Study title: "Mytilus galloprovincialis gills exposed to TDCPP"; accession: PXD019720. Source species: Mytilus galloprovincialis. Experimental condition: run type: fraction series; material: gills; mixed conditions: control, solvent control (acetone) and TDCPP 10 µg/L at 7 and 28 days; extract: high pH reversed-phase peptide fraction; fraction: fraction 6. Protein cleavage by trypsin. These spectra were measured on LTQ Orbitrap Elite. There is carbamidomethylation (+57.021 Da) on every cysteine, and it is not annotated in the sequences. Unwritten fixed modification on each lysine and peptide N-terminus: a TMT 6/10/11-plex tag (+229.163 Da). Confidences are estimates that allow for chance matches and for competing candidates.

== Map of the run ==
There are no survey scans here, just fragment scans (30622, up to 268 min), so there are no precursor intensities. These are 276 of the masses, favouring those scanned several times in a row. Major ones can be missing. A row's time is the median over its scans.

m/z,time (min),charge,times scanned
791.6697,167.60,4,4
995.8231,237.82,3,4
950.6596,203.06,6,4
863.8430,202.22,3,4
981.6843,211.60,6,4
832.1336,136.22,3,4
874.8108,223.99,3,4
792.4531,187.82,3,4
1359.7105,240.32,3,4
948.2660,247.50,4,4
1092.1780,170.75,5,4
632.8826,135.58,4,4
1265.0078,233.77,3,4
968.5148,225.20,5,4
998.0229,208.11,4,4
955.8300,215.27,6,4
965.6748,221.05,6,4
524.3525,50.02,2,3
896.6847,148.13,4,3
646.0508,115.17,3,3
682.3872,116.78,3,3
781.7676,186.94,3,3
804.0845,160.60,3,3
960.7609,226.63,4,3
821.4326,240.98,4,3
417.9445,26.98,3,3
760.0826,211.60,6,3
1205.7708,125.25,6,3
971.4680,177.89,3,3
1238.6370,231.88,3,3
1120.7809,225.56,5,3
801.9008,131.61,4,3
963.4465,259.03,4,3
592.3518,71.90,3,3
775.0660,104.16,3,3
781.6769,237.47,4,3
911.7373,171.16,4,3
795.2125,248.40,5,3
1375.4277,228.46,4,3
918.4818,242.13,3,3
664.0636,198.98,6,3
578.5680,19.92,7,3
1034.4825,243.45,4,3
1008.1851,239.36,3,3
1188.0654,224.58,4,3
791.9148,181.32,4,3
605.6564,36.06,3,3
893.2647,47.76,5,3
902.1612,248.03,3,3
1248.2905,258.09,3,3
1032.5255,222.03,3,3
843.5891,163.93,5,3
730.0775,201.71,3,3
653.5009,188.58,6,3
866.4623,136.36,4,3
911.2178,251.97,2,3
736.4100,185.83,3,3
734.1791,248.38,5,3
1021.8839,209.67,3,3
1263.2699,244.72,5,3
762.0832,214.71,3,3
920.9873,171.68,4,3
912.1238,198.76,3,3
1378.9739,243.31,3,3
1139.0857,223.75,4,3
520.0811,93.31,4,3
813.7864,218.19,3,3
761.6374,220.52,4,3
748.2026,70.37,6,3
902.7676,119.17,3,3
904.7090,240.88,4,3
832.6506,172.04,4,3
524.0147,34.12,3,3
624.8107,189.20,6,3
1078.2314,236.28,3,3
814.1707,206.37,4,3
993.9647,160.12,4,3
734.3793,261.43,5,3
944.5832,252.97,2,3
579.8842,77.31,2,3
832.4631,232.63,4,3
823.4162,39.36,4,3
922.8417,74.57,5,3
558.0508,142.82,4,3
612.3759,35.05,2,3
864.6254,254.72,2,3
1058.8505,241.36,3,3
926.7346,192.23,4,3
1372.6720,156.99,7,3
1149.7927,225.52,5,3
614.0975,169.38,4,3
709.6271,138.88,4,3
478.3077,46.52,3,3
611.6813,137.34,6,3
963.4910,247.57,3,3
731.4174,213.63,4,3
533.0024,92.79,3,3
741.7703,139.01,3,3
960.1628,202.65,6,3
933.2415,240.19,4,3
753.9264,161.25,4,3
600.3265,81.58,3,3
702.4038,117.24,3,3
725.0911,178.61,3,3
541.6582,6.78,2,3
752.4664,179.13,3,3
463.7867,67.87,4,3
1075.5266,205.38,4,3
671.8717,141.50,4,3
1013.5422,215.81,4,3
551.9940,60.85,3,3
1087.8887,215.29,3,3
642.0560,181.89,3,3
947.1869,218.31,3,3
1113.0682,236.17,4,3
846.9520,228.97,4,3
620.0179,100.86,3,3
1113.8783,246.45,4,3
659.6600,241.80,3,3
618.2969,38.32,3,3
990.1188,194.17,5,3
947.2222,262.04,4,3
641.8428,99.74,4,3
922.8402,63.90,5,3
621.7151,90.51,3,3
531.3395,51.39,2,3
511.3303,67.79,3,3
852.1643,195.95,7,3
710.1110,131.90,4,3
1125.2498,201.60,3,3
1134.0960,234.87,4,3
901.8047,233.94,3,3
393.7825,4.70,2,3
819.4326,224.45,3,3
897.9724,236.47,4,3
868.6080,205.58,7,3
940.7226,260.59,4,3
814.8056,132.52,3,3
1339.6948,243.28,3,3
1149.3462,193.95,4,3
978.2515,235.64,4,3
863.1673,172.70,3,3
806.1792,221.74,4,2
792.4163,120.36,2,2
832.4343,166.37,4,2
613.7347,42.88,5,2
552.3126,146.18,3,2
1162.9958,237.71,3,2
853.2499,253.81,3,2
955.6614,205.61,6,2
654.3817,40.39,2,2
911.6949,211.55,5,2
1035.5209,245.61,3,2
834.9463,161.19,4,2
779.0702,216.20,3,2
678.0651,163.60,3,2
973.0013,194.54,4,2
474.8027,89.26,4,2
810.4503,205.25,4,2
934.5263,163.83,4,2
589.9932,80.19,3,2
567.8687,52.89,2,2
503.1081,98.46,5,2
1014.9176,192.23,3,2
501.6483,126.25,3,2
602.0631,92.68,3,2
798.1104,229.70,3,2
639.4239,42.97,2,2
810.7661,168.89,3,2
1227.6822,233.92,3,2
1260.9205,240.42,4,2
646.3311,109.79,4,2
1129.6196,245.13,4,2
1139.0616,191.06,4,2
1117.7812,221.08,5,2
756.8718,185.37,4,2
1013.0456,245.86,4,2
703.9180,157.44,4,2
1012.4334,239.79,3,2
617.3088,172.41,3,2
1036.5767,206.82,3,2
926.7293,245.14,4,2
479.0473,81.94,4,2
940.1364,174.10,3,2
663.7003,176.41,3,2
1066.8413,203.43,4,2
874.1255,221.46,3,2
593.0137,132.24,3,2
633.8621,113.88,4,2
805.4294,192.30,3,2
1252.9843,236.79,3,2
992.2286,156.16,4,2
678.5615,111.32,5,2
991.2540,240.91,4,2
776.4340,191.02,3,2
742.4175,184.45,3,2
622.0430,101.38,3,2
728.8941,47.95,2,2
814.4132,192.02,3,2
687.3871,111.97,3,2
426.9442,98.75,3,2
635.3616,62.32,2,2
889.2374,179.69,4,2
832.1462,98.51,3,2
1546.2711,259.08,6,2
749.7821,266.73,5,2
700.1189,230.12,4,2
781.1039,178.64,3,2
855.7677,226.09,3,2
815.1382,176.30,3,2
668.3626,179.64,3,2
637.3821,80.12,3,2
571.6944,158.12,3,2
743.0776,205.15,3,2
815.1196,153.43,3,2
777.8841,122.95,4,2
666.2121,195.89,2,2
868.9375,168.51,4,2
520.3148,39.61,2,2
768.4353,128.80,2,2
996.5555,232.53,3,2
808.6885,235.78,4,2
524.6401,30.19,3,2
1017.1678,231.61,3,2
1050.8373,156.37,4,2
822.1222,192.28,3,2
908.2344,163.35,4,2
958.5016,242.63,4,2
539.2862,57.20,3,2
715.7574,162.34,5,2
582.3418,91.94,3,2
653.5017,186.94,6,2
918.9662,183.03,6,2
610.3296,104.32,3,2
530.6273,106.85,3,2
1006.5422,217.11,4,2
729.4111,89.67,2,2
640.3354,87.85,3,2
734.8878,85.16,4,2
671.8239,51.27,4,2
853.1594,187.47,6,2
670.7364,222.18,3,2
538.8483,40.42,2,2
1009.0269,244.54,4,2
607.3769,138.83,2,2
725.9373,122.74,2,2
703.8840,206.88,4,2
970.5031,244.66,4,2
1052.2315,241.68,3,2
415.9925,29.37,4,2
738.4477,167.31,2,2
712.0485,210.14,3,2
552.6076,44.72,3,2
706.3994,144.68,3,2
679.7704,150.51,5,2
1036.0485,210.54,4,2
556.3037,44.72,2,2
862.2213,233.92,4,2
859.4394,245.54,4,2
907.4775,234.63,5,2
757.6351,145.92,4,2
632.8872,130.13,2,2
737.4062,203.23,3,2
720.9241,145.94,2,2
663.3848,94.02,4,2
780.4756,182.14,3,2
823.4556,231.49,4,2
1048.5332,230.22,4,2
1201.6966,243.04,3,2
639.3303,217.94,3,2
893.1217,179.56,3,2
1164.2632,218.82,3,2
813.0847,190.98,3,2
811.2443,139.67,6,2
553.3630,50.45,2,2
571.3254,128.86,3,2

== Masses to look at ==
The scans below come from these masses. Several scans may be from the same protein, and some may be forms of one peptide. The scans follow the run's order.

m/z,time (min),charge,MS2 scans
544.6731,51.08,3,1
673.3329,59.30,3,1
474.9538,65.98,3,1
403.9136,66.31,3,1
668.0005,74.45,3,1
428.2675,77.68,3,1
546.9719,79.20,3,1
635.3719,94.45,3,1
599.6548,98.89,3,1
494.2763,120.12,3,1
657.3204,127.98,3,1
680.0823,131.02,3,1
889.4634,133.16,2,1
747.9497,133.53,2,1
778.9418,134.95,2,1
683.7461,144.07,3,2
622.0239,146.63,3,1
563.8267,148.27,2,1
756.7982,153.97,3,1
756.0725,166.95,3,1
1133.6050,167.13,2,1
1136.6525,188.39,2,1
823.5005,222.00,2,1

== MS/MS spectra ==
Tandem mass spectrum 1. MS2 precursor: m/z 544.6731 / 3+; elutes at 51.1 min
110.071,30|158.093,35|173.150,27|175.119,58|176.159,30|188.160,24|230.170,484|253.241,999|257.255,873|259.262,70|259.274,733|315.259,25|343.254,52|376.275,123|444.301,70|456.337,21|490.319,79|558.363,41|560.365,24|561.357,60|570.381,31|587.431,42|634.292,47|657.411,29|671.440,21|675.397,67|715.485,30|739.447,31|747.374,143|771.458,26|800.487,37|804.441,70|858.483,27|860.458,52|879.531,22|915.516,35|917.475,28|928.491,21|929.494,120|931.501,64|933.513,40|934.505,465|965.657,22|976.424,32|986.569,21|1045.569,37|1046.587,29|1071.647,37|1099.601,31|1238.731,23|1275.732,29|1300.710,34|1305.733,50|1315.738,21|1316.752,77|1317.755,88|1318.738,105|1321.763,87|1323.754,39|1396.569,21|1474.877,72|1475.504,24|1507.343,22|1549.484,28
Assignments: 376.275 = y1, 490.319 = y2, 561.357 = y3, 675.397 = y4, 804.441 = y5, 587.431 = b1, 715.485 = b2, 1071.647 = b5, 1238.731 = b7-18, 230.170 = tag ion
ID: KQIENANK (0.90)
Source protein: C-1-tetrahydrofolate synthase, cytoplasmic (MGAL_10B025990, A0A8B6GBK5)

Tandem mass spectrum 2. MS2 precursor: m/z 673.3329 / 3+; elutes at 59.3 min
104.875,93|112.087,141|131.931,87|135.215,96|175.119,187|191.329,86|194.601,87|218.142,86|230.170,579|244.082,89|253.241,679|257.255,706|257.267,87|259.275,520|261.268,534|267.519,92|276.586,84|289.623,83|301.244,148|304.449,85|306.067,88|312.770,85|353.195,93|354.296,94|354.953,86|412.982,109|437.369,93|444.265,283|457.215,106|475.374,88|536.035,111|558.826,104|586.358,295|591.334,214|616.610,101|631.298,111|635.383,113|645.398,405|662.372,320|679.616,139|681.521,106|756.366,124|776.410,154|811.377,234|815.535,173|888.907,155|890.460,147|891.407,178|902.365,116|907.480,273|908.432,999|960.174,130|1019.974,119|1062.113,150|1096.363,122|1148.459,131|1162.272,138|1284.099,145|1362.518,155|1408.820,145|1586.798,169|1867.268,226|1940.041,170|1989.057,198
Assignments: 175.119 = y1, 631.298 = y5, 444.265 = b2, 591.334 = b3, 662.372 = b4, 776.410 = b5, 890.460 = b6, 811.377 = y7-64, 908.432 = y8-64, 301.244 = a1, 112.087 = imm. R-17, 230.170 = tag ion
ID: VDFANNRPPM(ox)NNNNR (0.90)
Source protein: Insulin-like growth factor 2 mRNA-binding protein 1 (MGAL_10B074132, A0A8B6DGX5)

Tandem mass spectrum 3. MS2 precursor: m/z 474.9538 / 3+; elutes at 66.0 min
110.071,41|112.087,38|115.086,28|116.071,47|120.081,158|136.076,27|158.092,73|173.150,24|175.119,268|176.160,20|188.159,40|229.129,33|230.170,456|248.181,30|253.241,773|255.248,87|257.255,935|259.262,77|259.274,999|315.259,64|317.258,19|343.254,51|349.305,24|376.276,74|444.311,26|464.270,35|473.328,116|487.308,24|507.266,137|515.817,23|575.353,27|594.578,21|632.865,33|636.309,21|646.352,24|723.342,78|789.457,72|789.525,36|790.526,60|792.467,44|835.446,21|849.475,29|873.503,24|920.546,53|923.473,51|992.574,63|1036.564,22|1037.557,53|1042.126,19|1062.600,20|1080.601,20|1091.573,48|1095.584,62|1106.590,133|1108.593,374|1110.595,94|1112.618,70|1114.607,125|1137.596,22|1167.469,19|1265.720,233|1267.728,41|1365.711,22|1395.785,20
Assignments: 175.119 = y1, 507.266 = y5, 636.309 = y6, 723.342 = y7, 1080.601 = y8, 343.254 = b1, 487.308 = b5(2+), 515.817 = b6(2+), 158.092 = y1-17, 229.129 = y2-17, 315.259 = a1, 112.087 = imm. R-17, 120.081 = imm. F, 230.170 = tag ion
ID: IKSEGGFAR (0.90)
Source protein: Insulin-like growth factor 2 mRNA-binding protein 1 (MGAL_10B074132, A0A8B6DGX5)

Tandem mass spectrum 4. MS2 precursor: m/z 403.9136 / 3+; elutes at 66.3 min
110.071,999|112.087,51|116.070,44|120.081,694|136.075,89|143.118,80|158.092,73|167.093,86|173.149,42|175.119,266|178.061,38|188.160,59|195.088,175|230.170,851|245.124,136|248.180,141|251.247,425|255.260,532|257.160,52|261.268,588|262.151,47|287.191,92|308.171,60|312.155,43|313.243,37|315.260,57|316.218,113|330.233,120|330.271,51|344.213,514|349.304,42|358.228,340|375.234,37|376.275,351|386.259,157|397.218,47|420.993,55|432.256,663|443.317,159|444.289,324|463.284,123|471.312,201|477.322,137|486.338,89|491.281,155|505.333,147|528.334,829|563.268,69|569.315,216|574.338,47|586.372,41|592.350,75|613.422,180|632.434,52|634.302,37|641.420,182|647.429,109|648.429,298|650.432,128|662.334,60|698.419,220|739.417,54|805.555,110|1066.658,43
Assignments: 175.119 = y1, 262.151 = y2, 375.234 = y3, 432.256 = y4, 569.315 = y5, 739.417 = y7, 287.191 = b1, 358.228 = b2, 471.312 = b3, 528.334 = b4, 641.420 = b5, 158.092 = y1-17, 245.124 = y2-17, 330.233 = a2, 443.317 = a3, 613.422 = a5, 308.171 = int(GIH), 110.071 = imm. H, 112.087 = imm. R-17, 230.170 = tag ion
ID: GAIGIHGISR (0.99)
Source protein: EF-hand domain-containing protein (MGAL_10B024409, A0A8B6CN84)

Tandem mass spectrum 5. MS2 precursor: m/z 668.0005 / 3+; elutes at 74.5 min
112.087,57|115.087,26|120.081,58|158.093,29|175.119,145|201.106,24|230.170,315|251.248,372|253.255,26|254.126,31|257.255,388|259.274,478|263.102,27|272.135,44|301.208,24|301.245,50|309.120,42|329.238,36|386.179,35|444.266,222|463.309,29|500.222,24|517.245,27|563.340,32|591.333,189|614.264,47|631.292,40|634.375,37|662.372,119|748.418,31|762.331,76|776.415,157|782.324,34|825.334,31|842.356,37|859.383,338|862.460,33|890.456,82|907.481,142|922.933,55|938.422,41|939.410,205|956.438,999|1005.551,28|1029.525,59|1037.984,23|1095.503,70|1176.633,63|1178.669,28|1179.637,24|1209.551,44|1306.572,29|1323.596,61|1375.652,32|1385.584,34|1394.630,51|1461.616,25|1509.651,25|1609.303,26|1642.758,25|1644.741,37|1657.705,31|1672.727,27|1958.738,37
Relative to scan 2, the neutral mass is about 16.00 Da lighter. The peaks in common include that scan's b2, b3, b4, b5, b6, y1 and y5.
Assignments: 175.119 = y1, 517.245 = y4, 631.292 = y5, 762.331 = y6, 859.383 = y7, 956.438 = y8, 329.238 = b1, 444.266 = b2, 591.333 = b3, 662.372 = b4, 776.415 = b5, 890.456 = b6, 158.093 = y1-17, 272.135 = y2-17, 386.179 = y3-17, 500.222 = y4-17, 614.264 = y5-17, 842.356 = y7-17, 939.410 = y8-17, 1095.503 = y9-17, 1209.551 = y10-17, 1323.596 = y11-17, 1394.630 = y12-17, 1029.525 = b7-17, 301.245 = a1, 563.340 = a3, 634.375 = a4, 748.418 = a5, 862.460 = a6, 263.102 = int(DF), 112.087 = imm. R-17, 120.081 = imm. F, 230.170 = tag ion
ID: VDFANNRPPMNNNNR (0.99)
Source protein: Insulin-like growth factor 2 mRNA-binding protein 1 (MGAL_10B074132, A0A8B6DGX5)

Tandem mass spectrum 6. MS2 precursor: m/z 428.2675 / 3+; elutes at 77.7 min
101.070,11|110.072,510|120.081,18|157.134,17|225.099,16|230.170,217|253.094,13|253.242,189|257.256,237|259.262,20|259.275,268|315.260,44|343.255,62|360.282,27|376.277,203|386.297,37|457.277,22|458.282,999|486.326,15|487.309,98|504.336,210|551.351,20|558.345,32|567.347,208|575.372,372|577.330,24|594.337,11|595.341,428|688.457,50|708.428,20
Assignments: 376.277 = y1, 504.336 = y2, 575.372 = y3, 688.457 = y4, 343.255 = b1, 458.282 = b2, 595.341 = b3, 708.428 = b4, 486.326 = y2-18, 487.309 = y2-17, 558.345 = y3-17, 577.330 = b3-18, 315.260 = a1, 567.347 = a3, 225.099 = int(DH-28), 253.094 = int(DH), 101.070 = imm. Q, 110.072 = imm. H, 230.170 = tag ion
ID: LDHLAQK (0.99)
Source protein: Actinin alpha (MGAL_10B074205, A0A8B6H3U1)

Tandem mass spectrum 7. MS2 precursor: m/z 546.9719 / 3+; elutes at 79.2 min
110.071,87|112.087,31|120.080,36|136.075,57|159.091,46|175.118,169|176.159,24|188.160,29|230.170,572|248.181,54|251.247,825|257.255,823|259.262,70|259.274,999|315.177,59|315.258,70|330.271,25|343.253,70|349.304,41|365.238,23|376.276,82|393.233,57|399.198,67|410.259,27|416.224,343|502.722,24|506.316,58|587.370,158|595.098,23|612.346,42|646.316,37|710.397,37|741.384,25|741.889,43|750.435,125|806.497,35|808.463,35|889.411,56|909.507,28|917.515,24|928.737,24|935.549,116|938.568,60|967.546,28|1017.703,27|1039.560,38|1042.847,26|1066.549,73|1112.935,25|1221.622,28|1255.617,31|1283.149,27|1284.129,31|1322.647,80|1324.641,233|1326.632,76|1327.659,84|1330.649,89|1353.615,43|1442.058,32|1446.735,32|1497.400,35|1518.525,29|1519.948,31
Assignments: 175.118 = y1, 416.224 = y4, 646.316 = y6, 889.411 = y8, 393.233 = b1, 612.346 = b6(2+), 399.198 = y4-17, 365.238 = a1, 112.087 = imm. R-17, 136.075 = imm. Y, 159.091 = imm. W, 230.170 = tag ion
ID: YKGWTEPGSR (0.90)
Source protein: Fatty acid amide hydrolase 2 (MGAL_10B065968, A0A8B6C851)

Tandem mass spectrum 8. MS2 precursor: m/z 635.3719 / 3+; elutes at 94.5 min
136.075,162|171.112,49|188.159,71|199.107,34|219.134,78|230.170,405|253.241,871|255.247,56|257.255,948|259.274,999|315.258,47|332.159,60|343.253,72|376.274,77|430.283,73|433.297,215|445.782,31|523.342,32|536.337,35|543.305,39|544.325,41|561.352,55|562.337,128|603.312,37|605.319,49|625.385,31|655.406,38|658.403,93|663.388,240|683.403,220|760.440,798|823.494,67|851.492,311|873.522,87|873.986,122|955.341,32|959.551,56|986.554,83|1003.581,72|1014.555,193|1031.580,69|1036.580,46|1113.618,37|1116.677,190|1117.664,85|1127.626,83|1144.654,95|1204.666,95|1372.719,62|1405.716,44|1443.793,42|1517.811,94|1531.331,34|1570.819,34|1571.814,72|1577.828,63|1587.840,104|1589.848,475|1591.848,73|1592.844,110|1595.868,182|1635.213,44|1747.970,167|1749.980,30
Assignments: 376.274 = y1, 433.297 = y2, 562.337 = y3, 663.388 = y4, 760.440 = y5, 873.522 = y6, 1036.580 = y7, 1204.666 = y9, 343.253 = b1, 430.283 = b2, 544.325 = b3, 1031.580 = b7, 1144.654 = b8, 683.403 = b4-17, 851.492 = b6-17, 1014.555 = b7-17, 1127.626 = b8-17, 315.258 = a1, 1003.581 = a7, 332.159 = int(PAY), 136.075 = imm. Y, 230.170 = tag ion
ID: LSNRPAYLPTEGK (0.99)
Source protein: Actinin alpha (MGAL_10B074205, A0A8B6H3U1)

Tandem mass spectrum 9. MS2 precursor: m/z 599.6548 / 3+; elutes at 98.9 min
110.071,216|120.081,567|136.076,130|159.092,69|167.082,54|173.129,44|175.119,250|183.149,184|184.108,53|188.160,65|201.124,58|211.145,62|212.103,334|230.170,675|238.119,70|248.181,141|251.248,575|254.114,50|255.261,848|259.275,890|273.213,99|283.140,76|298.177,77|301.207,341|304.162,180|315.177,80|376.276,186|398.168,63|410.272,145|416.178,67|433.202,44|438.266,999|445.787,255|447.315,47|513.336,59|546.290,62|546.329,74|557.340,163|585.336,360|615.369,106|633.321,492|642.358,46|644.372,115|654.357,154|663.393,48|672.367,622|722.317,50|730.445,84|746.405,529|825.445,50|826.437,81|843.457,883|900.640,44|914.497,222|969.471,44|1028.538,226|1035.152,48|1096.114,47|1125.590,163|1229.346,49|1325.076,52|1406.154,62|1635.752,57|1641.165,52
Assignments: 175.119 = y1, 304.162 = y2, 433.202 = y3, 546.290 = y4, 633.321 = y5, 746.405 = y6, 843.457 = y7, 914.497 = y8, 1028.538 = y9, 1125.590 = y10, 301.207 = b1, 438.266 = b2, 585.336 = b3, 672.367 = b4, 416.178 = y3-17, 825.445 = y7-18, 826.437 = y7-17, 654.357 = b4-18, 273.213 = a1, 410.272 = a2, 557.340 = a3, 644.372 = a4, 173.129 = int(LS-28), 183.149 = int(PL-28), 184.108 = int(PN-28), 201.124 = int(LS), 211.145 = int(PL), 212.103 = int(PN), 283.140 = int(PNA), 298.177 = int(PLS), 110.071 = imm. H, 120.081 = imm. F, 230.170 = tag ion
ID: AHFSPNAPLSIEER (0.99)
Source protein: ER membrane protein complex subunit 10 (MGAL_10B032936, A0A8B6BNW5)

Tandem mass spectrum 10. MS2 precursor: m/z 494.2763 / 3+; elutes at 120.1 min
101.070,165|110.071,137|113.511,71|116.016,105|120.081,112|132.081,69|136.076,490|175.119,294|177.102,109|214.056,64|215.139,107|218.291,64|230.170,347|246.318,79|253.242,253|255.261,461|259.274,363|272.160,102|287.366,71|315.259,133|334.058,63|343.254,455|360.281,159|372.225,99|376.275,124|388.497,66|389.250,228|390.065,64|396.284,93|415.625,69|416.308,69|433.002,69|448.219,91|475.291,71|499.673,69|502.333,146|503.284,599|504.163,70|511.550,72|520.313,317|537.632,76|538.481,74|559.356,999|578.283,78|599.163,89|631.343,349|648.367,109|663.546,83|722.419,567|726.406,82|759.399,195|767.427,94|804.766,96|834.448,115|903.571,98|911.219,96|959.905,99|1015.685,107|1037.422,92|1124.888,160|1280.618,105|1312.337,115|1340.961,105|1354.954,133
Assignments: 175.119 = y1, 389.250 = y3, 502.333 = y4, 559.356 = y5, 722.419 = y6, 343.254 = b1, 503.284 = b2, 631.343 = b3, 759.399 = b4, 372.225 = y3-17, 315.259 = a1, 475.291 = a2, 215.139 = int(LT), 272.160 = int(GLT), 101.070 = imm. Q, 136.076 = imm. Y, 230.170 = tag ion
ID: LCQQYGLTLR (0.99)
Source protein: Actinin alpha (MGAL_10B074205, A0A8B6H3U1)

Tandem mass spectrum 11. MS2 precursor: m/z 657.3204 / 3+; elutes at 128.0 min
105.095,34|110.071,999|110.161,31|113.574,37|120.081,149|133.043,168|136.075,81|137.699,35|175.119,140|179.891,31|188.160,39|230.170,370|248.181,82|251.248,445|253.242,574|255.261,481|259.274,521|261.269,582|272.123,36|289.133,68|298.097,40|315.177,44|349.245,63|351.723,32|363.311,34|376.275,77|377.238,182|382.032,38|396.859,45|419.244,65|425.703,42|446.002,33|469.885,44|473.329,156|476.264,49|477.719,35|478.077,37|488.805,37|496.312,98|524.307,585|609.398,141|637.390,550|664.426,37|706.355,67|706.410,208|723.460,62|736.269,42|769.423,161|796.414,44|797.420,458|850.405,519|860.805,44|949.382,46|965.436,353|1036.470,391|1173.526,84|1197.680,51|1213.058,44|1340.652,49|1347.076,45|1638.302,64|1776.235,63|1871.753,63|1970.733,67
Assignments: 175.119 = y1, 419.244 = y3, 706.355 = y6, 850.405 = y8, 425.703 = y8(2+), 965.436 = y9, 1036.470 = y10, 1173.526 = y11, 377.238 = b1, 524.307 = b2, 637.390 = b3, 797.420 = b4, 289.133 = y2-17, 349.245 = a1, 496.312 = a2, 609.398 = a3, 769.423 = a4, 298.097 = int(CH), 110.071 = imm. H, 120.081 = imm. F, 133.043 = imm. C(cam), 230.170 = tag ion
ID: FFICHADGSGTELMR (0.99)
Source protein: Sperm-associated antigen 17 (MGAL_10B059837, A0A8B6EU46)

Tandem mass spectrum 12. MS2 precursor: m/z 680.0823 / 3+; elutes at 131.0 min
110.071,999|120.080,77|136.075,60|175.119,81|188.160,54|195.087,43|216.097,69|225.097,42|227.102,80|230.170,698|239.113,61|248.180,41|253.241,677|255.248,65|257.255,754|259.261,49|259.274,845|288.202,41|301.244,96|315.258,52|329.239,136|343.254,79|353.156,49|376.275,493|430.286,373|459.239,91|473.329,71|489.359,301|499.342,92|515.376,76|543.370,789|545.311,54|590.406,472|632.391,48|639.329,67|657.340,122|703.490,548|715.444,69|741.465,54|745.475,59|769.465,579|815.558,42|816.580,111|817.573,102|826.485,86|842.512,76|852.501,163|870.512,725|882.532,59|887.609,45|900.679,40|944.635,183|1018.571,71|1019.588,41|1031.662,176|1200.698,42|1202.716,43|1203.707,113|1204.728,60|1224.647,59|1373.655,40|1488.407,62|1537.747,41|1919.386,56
Assignments: 376.275 = y1, 489.359 = y2, 590.406 = y3, 703.490 = y4, 816.580 = y5, 887.609 = y6, 944.635 = y7, 1031.662 = y8, 329.239 = b1, 430.286 = b2, 543.370 = b3, 769.465 = b5, 870.512 = b6, 852.501 = b6-18, 301.244 = a1, 515.376 = a3, 741.465 = a5, 842.512 = a6, 216.097 = int(SGA), 225.097 = int(HS), 227.102 = int(PE), 239.113 = int(TH), 353.156 = int(HSGA), 110.071 = imm. H, 230.170 = tag ion
ID: VTIPETHSGAILTIK (0.99)
Source protein: Uncharacterized protein (MGAL_10B068436, A0A8B6HIH3)

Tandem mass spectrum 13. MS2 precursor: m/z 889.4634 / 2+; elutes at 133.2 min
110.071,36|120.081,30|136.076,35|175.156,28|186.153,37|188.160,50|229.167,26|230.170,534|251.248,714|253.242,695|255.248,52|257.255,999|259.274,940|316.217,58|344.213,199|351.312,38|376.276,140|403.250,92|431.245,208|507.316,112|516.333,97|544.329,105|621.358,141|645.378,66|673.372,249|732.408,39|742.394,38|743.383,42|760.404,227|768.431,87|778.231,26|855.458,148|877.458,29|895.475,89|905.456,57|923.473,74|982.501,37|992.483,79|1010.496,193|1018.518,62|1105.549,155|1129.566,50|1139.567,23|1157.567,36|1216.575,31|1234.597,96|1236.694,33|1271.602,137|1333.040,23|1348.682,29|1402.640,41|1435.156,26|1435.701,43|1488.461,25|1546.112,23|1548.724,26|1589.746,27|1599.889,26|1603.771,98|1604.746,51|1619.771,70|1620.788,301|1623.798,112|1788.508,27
Assignments: 376.276 = y1, 507.316 = y2, 621.358 = y3, 768.431 = y4, 855.458 = y5, 1018.518 = y6, 1105.549 = y7, 1234.597 = y8, 344.213 = b1, 431.245 = b2, 544.329 = b3, 673.372 = b4, 760.404 = b5, 923.473 = b6, 1010.496 = b7, 1157.567 = b8, 1271.602 = b9, 1402.640 = b10, 1216.575 = y8-18, 742.394 = b5-18, 743.383 = b5-17, 905.456 = b6-18, 992.483 = b7-18, 316.217 = a1, 403.250 = a2, 516.333 = a3, 645.378 = a4, 732.408 = a5, 895.475 = a6, 982.501 = a7, 1129.566 = a8, 120.081 = imm. F, 136.076 = imm. Y, 230.170 = tag ion
ID: NSLESYSFNMK (0.99)
Source protein: Heat shock 70kDa protein 1/8 (MGAL_10B072421, A0A8B6E734)

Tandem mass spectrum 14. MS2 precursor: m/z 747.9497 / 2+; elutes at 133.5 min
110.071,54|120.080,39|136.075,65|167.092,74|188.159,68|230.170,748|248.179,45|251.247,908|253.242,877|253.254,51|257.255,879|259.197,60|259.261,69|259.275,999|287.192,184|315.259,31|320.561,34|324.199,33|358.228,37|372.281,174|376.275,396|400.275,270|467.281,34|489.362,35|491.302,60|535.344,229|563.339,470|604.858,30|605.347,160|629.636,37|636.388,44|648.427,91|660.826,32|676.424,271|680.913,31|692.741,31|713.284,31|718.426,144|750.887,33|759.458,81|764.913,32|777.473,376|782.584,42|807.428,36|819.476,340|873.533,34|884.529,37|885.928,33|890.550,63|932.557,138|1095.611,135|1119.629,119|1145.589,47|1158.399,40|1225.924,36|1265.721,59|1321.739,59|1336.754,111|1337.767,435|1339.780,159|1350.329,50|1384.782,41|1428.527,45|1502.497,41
Assignments: 376.275 = y1, 491.302 = y2, 605.347 = y3, 718.426 = y4, 819.476 = y5, 932.557 = y6, 1095.611 = y7, 604.858 = y8(2+), 287.192 = b1, 400.275 = b2, 563.339 = b3, 676.424 = b4, 777.473 = b5, 890.550 = b6, 1119.629 = b8, 759.458 = b5-18, 259.197 = a1, 372.281 = a2, 535.344 = a3, 648.427 = a4, 136.075 = imm. Y, 230.170 = tag ion
ID: GLYITINDK (0.99)
Source protein: Malic enzyme (MGAL_10B065400, A0A8B6DXM7)

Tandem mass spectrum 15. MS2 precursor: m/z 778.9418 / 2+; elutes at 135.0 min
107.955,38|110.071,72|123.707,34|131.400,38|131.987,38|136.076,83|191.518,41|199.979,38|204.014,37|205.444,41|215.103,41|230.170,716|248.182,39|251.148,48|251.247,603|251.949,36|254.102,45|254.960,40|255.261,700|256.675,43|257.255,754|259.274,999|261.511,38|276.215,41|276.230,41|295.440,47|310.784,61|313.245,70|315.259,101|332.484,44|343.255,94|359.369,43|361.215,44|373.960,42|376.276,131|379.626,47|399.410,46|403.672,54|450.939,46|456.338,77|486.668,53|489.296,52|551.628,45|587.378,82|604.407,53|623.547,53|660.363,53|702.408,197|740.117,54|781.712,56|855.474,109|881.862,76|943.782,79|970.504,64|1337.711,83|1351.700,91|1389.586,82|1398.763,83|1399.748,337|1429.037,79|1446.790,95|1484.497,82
Assignments: 376.276 = y1, 855.474 = y5, 970.504 = y6, 343.255 = b1, 456.338 = b2, 587.378 = b3, 702.408 = b4, 315.259 = a1, 136.076 = imm. Y, 230.170 = tag ion
ID: LLMDYTSQK (0.90)
Source protein: Heparanase 1 (MGAL_10B031932, A0A8B6EGR0)

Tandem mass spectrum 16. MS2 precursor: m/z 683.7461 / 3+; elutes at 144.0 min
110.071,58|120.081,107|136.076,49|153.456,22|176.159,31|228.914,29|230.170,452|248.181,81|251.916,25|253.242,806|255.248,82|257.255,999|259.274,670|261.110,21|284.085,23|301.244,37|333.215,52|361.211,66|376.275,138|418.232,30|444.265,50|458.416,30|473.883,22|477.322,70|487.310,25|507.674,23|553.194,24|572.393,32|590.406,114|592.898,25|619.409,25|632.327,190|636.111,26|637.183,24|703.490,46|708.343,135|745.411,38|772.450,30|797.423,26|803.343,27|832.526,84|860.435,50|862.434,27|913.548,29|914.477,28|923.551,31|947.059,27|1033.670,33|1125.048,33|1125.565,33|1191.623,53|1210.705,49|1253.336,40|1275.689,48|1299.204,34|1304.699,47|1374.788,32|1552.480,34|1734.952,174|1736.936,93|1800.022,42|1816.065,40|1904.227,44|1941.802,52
Assignments: 376.275 = y1, 477.322 = y2, 590.406 = y3, 703.490 = y4, 832.526 = y5, 361.211 = b1, 418.232 = b2, 632.327 = b4, 745.411 = b5, 860.435 = b6, 572.393 = y3-18, 333.215 = a1, 230.170 = tag ion
ID: MGVDIDKEILTK (0.99)
Source protein: Calmodulin (MGAL_10B047774, A0A8B6HRY0)

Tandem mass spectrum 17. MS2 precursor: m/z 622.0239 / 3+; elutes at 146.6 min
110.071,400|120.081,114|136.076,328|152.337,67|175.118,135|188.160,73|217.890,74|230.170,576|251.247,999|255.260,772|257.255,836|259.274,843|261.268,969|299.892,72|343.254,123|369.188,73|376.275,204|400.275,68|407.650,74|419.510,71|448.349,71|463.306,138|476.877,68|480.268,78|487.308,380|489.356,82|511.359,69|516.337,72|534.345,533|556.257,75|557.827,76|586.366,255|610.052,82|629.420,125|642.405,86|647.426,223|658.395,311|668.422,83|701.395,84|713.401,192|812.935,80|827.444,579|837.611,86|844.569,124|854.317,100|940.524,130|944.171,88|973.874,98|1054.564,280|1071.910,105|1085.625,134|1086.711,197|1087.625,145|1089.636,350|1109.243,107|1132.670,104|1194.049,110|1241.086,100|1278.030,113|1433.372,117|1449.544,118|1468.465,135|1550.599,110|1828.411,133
Assignments: 376.275 = y1, 463.306 = y2, 534.345 = y3, 647.426 = y4, 400.275 = b2, 487.308 = b3, 713.401 = b5, 827.444 = b6, 940.524 = b7, 1054.564 = b8, 516.337 = y3-18, 629.420 = y4-18, 136.076 = imm. Y, 230.170 = tag ion
ID: GLSPENLNYLASK (0.98)
Source protein: Signal transducer and activator of transcription 5B (MGAL_10B092482, A0A8B6EWX1)

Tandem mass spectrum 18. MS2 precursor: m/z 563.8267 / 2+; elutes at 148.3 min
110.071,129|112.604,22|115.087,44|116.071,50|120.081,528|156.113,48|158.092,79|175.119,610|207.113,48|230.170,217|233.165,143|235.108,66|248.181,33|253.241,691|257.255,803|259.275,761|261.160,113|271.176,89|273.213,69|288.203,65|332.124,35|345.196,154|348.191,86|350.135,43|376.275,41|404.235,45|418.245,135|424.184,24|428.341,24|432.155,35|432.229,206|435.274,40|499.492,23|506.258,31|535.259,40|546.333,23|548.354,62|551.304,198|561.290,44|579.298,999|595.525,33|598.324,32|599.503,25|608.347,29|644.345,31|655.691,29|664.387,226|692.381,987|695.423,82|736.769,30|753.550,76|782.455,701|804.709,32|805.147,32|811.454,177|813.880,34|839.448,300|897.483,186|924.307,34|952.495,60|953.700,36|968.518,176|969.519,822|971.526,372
Assignments: 175.119 = y1, 288.203 = y2, 435.274 = y3, 548.354 = y4, 695.423 = y5, 782.455 = y6, 345.196 = b1, 432.229 = b2, 579.298 = b3, 692.381 = b4, 839.448 = b5, 158.092 = y1-17, 271.176 = y2-17, 418.245 = y3-17, 561.290 = b3-18, 404.235 = a2, 551.304 = a3, 664.387 = a4, 811.454 = a5, 207.113 = int(SF-28), 233.165 = int(FL-28), 235.108 = int(SF), 261.160 = int(FL), 348.191 = int(SFL), 120.081 = imm. F, 230.170 = tag ion
ID: DSFLFIR (0.98)
Source protein: Winged helix-turn-helix domain-containing protein (MGAL_10B088903, A0A8B6G020)

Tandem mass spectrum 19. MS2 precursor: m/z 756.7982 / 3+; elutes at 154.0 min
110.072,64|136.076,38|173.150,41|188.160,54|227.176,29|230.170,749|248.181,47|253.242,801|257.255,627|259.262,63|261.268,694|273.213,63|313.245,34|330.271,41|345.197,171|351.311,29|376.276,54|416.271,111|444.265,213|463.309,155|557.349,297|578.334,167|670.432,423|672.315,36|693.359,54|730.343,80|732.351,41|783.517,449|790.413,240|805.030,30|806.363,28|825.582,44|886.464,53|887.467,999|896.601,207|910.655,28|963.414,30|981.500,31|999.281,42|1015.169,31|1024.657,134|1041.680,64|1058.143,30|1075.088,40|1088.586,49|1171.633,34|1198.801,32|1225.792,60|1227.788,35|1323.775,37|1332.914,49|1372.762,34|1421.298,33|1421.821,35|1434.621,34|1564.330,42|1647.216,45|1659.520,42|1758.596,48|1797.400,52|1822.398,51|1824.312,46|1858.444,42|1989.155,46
Assignments: 376.276 = y1, 463.309 = y2, 578.334 = y3, 693.359 = y4, 790.413 = y5, 887.467 = y6, 345.197 = b1, 444.265 = b2, 557.349 = b3, 670.432 = b4, 783.517 = b5, 896.601 = b6, 1024.657 = b7, 416.271 = a2, 227.176 = int(IL), 230.170 = tag ion
ID: DVILLLQKPPDDSK (0.99)
Source protein: Sperm-associated antigen 17 (MGAL_10B059837, A0A8B6EU46)

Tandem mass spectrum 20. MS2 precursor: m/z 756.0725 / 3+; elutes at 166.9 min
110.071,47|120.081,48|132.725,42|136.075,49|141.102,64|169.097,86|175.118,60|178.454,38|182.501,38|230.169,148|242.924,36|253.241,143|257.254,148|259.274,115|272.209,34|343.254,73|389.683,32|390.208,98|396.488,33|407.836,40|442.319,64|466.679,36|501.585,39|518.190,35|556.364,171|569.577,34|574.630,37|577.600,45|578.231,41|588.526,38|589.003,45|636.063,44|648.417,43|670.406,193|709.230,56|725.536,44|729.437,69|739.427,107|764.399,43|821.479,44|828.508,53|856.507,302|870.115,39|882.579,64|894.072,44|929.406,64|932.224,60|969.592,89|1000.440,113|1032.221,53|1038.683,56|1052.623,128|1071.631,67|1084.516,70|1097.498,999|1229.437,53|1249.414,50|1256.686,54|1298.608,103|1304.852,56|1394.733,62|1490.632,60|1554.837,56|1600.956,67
Assignments: 175.118 = y1, 390.208 = y3, 929.406 = y7, 1000.440 = y8, 1097.498 = y9, 343.254 = b1, 442.319 = b2, 556.364 = b3, 670.406 = b4, 856.507 = b6, 969.592 = b7, 739.427 = b5-18, 1052.623 = b8-18, 828.508 = a6, 141.102 = int(PA-28), 169.097 = int(PA), 120.081 = imm. F, 136.075 = imm. Y, 230.169 = tag ion
ID: LVNNSVITVPAYFNDSQR (0.99)
Source protein: Heat shock 70kDa protein 1/8 (MGAL_10B072421, A0A8B6E734)

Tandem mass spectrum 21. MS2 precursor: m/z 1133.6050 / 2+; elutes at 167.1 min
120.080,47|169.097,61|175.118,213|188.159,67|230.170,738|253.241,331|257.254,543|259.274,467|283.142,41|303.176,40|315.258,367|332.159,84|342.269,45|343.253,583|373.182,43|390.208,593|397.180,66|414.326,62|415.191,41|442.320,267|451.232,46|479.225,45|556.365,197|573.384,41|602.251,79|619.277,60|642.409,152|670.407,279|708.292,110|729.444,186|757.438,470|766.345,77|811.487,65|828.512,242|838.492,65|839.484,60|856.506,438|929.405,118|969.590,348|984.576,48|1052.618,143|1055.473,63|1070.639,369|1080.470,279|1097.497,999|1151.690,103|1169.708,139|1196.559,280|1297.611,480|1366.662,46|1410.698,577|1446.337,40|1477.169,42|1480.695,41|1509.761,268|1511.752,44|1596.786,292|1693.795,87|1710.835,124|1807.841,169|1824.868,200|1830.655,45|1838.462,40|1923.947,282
The same neutral mass as scan 20, in a different charge state and at about the same time. Shared peaks include scan 20's b3, b4, b6, b7, y1, y3, y7 and y9.
Assignments: 175.118 = y1, 303.176 = y2, 390.208 = y3, 619.277 = y5, 766.345 = y6, 929.405 = y7, 1097.497 = y9, 1196.559 = y10, 1297.611 = y11, 1410.698 = y12, 1509.761 = y13, 1596.786 = y14, 1710.835 = y15, 1824.868 = y16, 1923.947 = y17, 343.253 = b1, 442.320 = b2, 556.365 = b3, 670.407 = b4, 757.438 = b5, 856.506 = b6, 969.590 = b7, 1070.639 = b8, 1169.708 = b9, 373.182 = y3-17, 602.251 = y5-17, 1080.470 = y9-17, 1807.841 = y16-17, 838.492 = b6-18, 839.484 = b6-17, 1052.618 = b8-18, 1151.690 = b9-18, 315.258 = a1, 414.326 = a2, 642.409 = a4, 729.444 = a5, 828.512 = a6, 169.097 = int(PA), 332.159 = int(PAY), 415.191 = int(VNNS), 479.225 = int(PAYF), 708.292 = int(PAYFND), 120.080 = imm. F, 230.170 = tag ion
ID: LVNNSVITVPAYFNDSQR (0.99)
Source protein: Heat shock 70kDa protein 1/8 (MGAL_10B072421, A0A8B6E734)

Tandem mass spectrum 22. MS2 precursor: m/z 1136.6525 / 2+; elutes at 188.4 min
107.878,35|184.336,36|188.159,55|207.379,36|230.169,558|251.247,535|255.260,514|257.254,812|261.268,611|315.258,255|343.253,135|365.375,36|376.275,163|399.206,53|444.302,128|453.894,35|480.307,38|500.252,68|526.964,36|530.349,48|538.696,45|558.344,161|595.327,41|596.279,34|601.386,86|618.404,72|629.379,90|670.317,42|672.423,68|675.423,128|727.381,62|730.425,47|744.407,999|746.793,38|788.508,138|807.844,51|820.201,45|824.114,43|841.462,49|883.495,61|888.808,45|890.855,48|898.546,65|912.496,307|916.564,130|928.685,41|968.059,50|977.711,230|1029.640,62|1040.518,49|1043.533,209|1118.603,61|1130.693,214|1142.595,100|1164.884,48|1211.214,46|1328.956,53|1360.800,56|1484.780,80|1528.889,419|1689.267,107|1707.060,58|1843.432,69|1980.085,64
Assignments: 376.275 = y1, 618.404 = y3, 675.423 = y4, 788.508 = y5, 916.564 = y6, 1029.640 = y7, 1130.693 = y8, 1360.800 = y10, 1528.889 = y12, 343.253 = b1, 444.302 = b2, 558.344 = b3, 629.379 = b4, 744.407 = b5, 841.462 = b6, 912.496 = b7, 1043.533 = b8, 1142.595 = b9, 1484.780 = b12, 898.546 = y6-18, 727.381 = b5-17, 315.258 = a1, 530.349 = a3, 601.386 = a4, 399.206 = int(PAMV), 500.252 = int(PAMVT), 230.169 = tag ion
ID: ITNADPAMVTIQLGELK (0.99)
Source protein: Winged helix-turn-helix domain-containing protein (MGAL_10B088903, A0A8B6G020)

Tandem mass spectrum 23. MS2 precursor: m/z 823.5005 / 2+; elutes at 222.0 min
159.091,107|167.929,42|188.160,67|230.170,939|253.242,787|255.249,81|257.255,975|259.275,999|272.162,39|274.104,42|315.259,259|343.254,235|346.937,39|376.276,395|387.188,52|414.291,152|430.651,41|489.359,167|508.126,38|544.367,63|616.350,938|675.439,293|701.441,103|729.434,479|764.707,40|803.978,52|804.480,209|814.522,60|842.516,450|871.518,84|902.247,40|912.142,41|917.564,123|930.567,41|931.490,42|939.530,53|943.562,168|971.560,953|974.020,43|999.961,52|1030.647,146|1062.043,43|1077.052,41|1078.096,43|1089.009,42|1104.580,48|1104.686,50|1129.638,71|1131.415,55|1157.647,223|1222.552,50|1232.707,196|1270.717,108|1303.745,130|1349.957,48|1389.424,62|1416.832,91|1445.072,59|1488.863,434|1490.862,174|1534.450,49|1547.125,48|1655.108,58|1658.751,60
Assignments: 376.276 = y1, 489.359 = y2, 675.439 = y3, 804.480 = y4, 917.564 = y5, 1030.647 = y6, 1232.707 = y8, 1303.745 = y9, 343.254 = b1, 414.291 = b2, 616.350 = b4, 729.434 = b5, 842.516 = b6, 971.560 = b7, 1157.647 = b8, 1270.717 = b9, 315.259 = a1, 701.441 = a5, 814.522 = a6, 943.562 = a7, 1129.638 = a8, 274.104 = int(ASD), 387.188 = int(ASDL), 159.091 = imm. W, 230.170 = tag ion
ID: LASDLLEWIK (0.99)
Source protein: Actinin alpha (MGAL_10B074205, A0A8B6H3U1)

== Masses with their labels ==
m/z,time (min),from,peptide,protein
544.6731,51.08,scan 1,KQIENANK,"C-1-tetrahydrofolate synthase, cytoplasmic (A0A8B6GBK5)"
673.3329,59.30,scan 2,VDFANNRPPM(ox)NNNNR,Insulin-like growth factor 2 mRNA-binding protein 1 (A0A8B6DGX5)
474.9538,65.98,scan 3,IKSEGGFAR,Insulin-like growth factor 2 mRNA-binding protein 1 (A0A8B6DGX5)
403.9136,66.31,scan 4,GAIGIHGISR,EF-hand domain-containing protein (A0A8B6CN84)
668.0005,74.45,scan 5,VDFANNRPPMNNNNR,Insulin-like growth factor 2 mRNA-binding protein 1 (A0A8B6DGX5)
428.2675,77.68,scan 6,LDHLAQK,Actinin alpha (A0A8B6H3U1)
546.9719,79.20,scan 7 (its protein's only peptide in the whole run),YKGWTEPGSR,Fatty acid amide hydrolase 2 (A0A8B6C851) (rests on one peptide)
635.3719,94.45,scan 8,LSNRPAYLPTEGK,Actinin alpha (A0A8B6H3U1)
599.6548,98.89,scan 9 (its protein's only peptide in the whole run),AHFSPNAPLSIEER,ER membrane protein complex subunit 10 (A0A8B6BNW5) (rests on one peptide)
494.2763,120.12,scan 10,LCQQYGLTLR,Actinin alpha (A0A8B6H3U1)
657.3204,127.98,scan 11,FFICHADGSGTELMR,Sperm-associated antigen 17 (A0A8B6EU46)
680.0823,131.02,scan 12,VTIPETHSGAILTIK,Uncharacterized protein (A0A8B6HIH3)
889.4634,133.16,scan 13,NSLESYSFNMK,Heat shock 70kDa protein 1/8 (A0A8B6E734)
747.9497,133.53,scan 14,GLYITINDK,Malic enzyme (A0A8B6DXM7)
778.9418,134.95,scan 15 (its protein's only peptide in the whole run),LLMDYTSQK,Heparanase 1 (A0A8B6EGR0) (rests on one peptide)
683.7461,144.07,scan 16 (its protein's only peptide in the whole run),MGVDIDKEILTK,Calmodulin (A0A8B6HRY0) (rests on one peptide)
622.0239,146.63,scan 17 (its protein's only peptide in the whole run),GLSPENLNYLASK,Signal transducer and activator of transcription 5B (A0A8B6EWX1) (rests on one peptide)
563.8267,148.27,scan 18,DSFLFIR,Winged helix-turn-helix domain-containing protein (A0A8B6G020)
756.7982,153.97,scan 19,DVILLLQKPPDDSK,Sperm-associated antigen 17 (A0A8B6EU46)
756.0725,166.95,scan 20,LVNNSVITVPAYFNDSQR,Heat shock 70kDa protein 1/8 (A0A8B6E734)
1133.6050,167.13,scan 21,LVNNSVITVPAYFNDSQR,Heat shock 70kDa protein 1/8 (A0A8B6E734)
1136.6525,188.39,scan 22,ITNADPAMVTIQLGELK,Winged helix-turn-helix domain-containing protein (A0A8B6G020)
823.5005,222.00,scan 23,LASDLLEWIK,Actinin alpha (A0A8B6H3U1)

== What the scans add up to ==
- Scans 2, 3 and 5: 2 peptides of Insulin-like growth factor 2 mRNA-binding protein 1 (MGAL_10B074132, A0A8B6DGX5). These scans cover residues 168-182 and 502-510 of its 622 residues.
- Scans 6, 8, 10 and 23: 4 peptides of Actinin alpha (MGAL_10B074205, A0A8B6H3U1). These scans cover residues 92-101, 157-169, 202-208 and 388-397 of its 701 residues.
- Scans 11 and 19: 2 peptides of Sperm-associated antigen 17 (MGAL_10B059837, A0A8B6EU46). These scans cover residues 285-298 and 1647-1661 of its 2310 residues.
- Scans 13, 20 and 21: 2 peptides of Heat shock 70kDa protein 1/8 (MGAL_10B072421, A0A8B6E734). These scans cover residues 139-156 and 541-551 of its 654 residues.
- Scans 18 and 22: 2 peptides of Winged helix-turn-helix domain-containing protein (MGAL_10B088903, A0A8B6G020). These scans cover residues 80-96 and 410-416 of its 459 residues.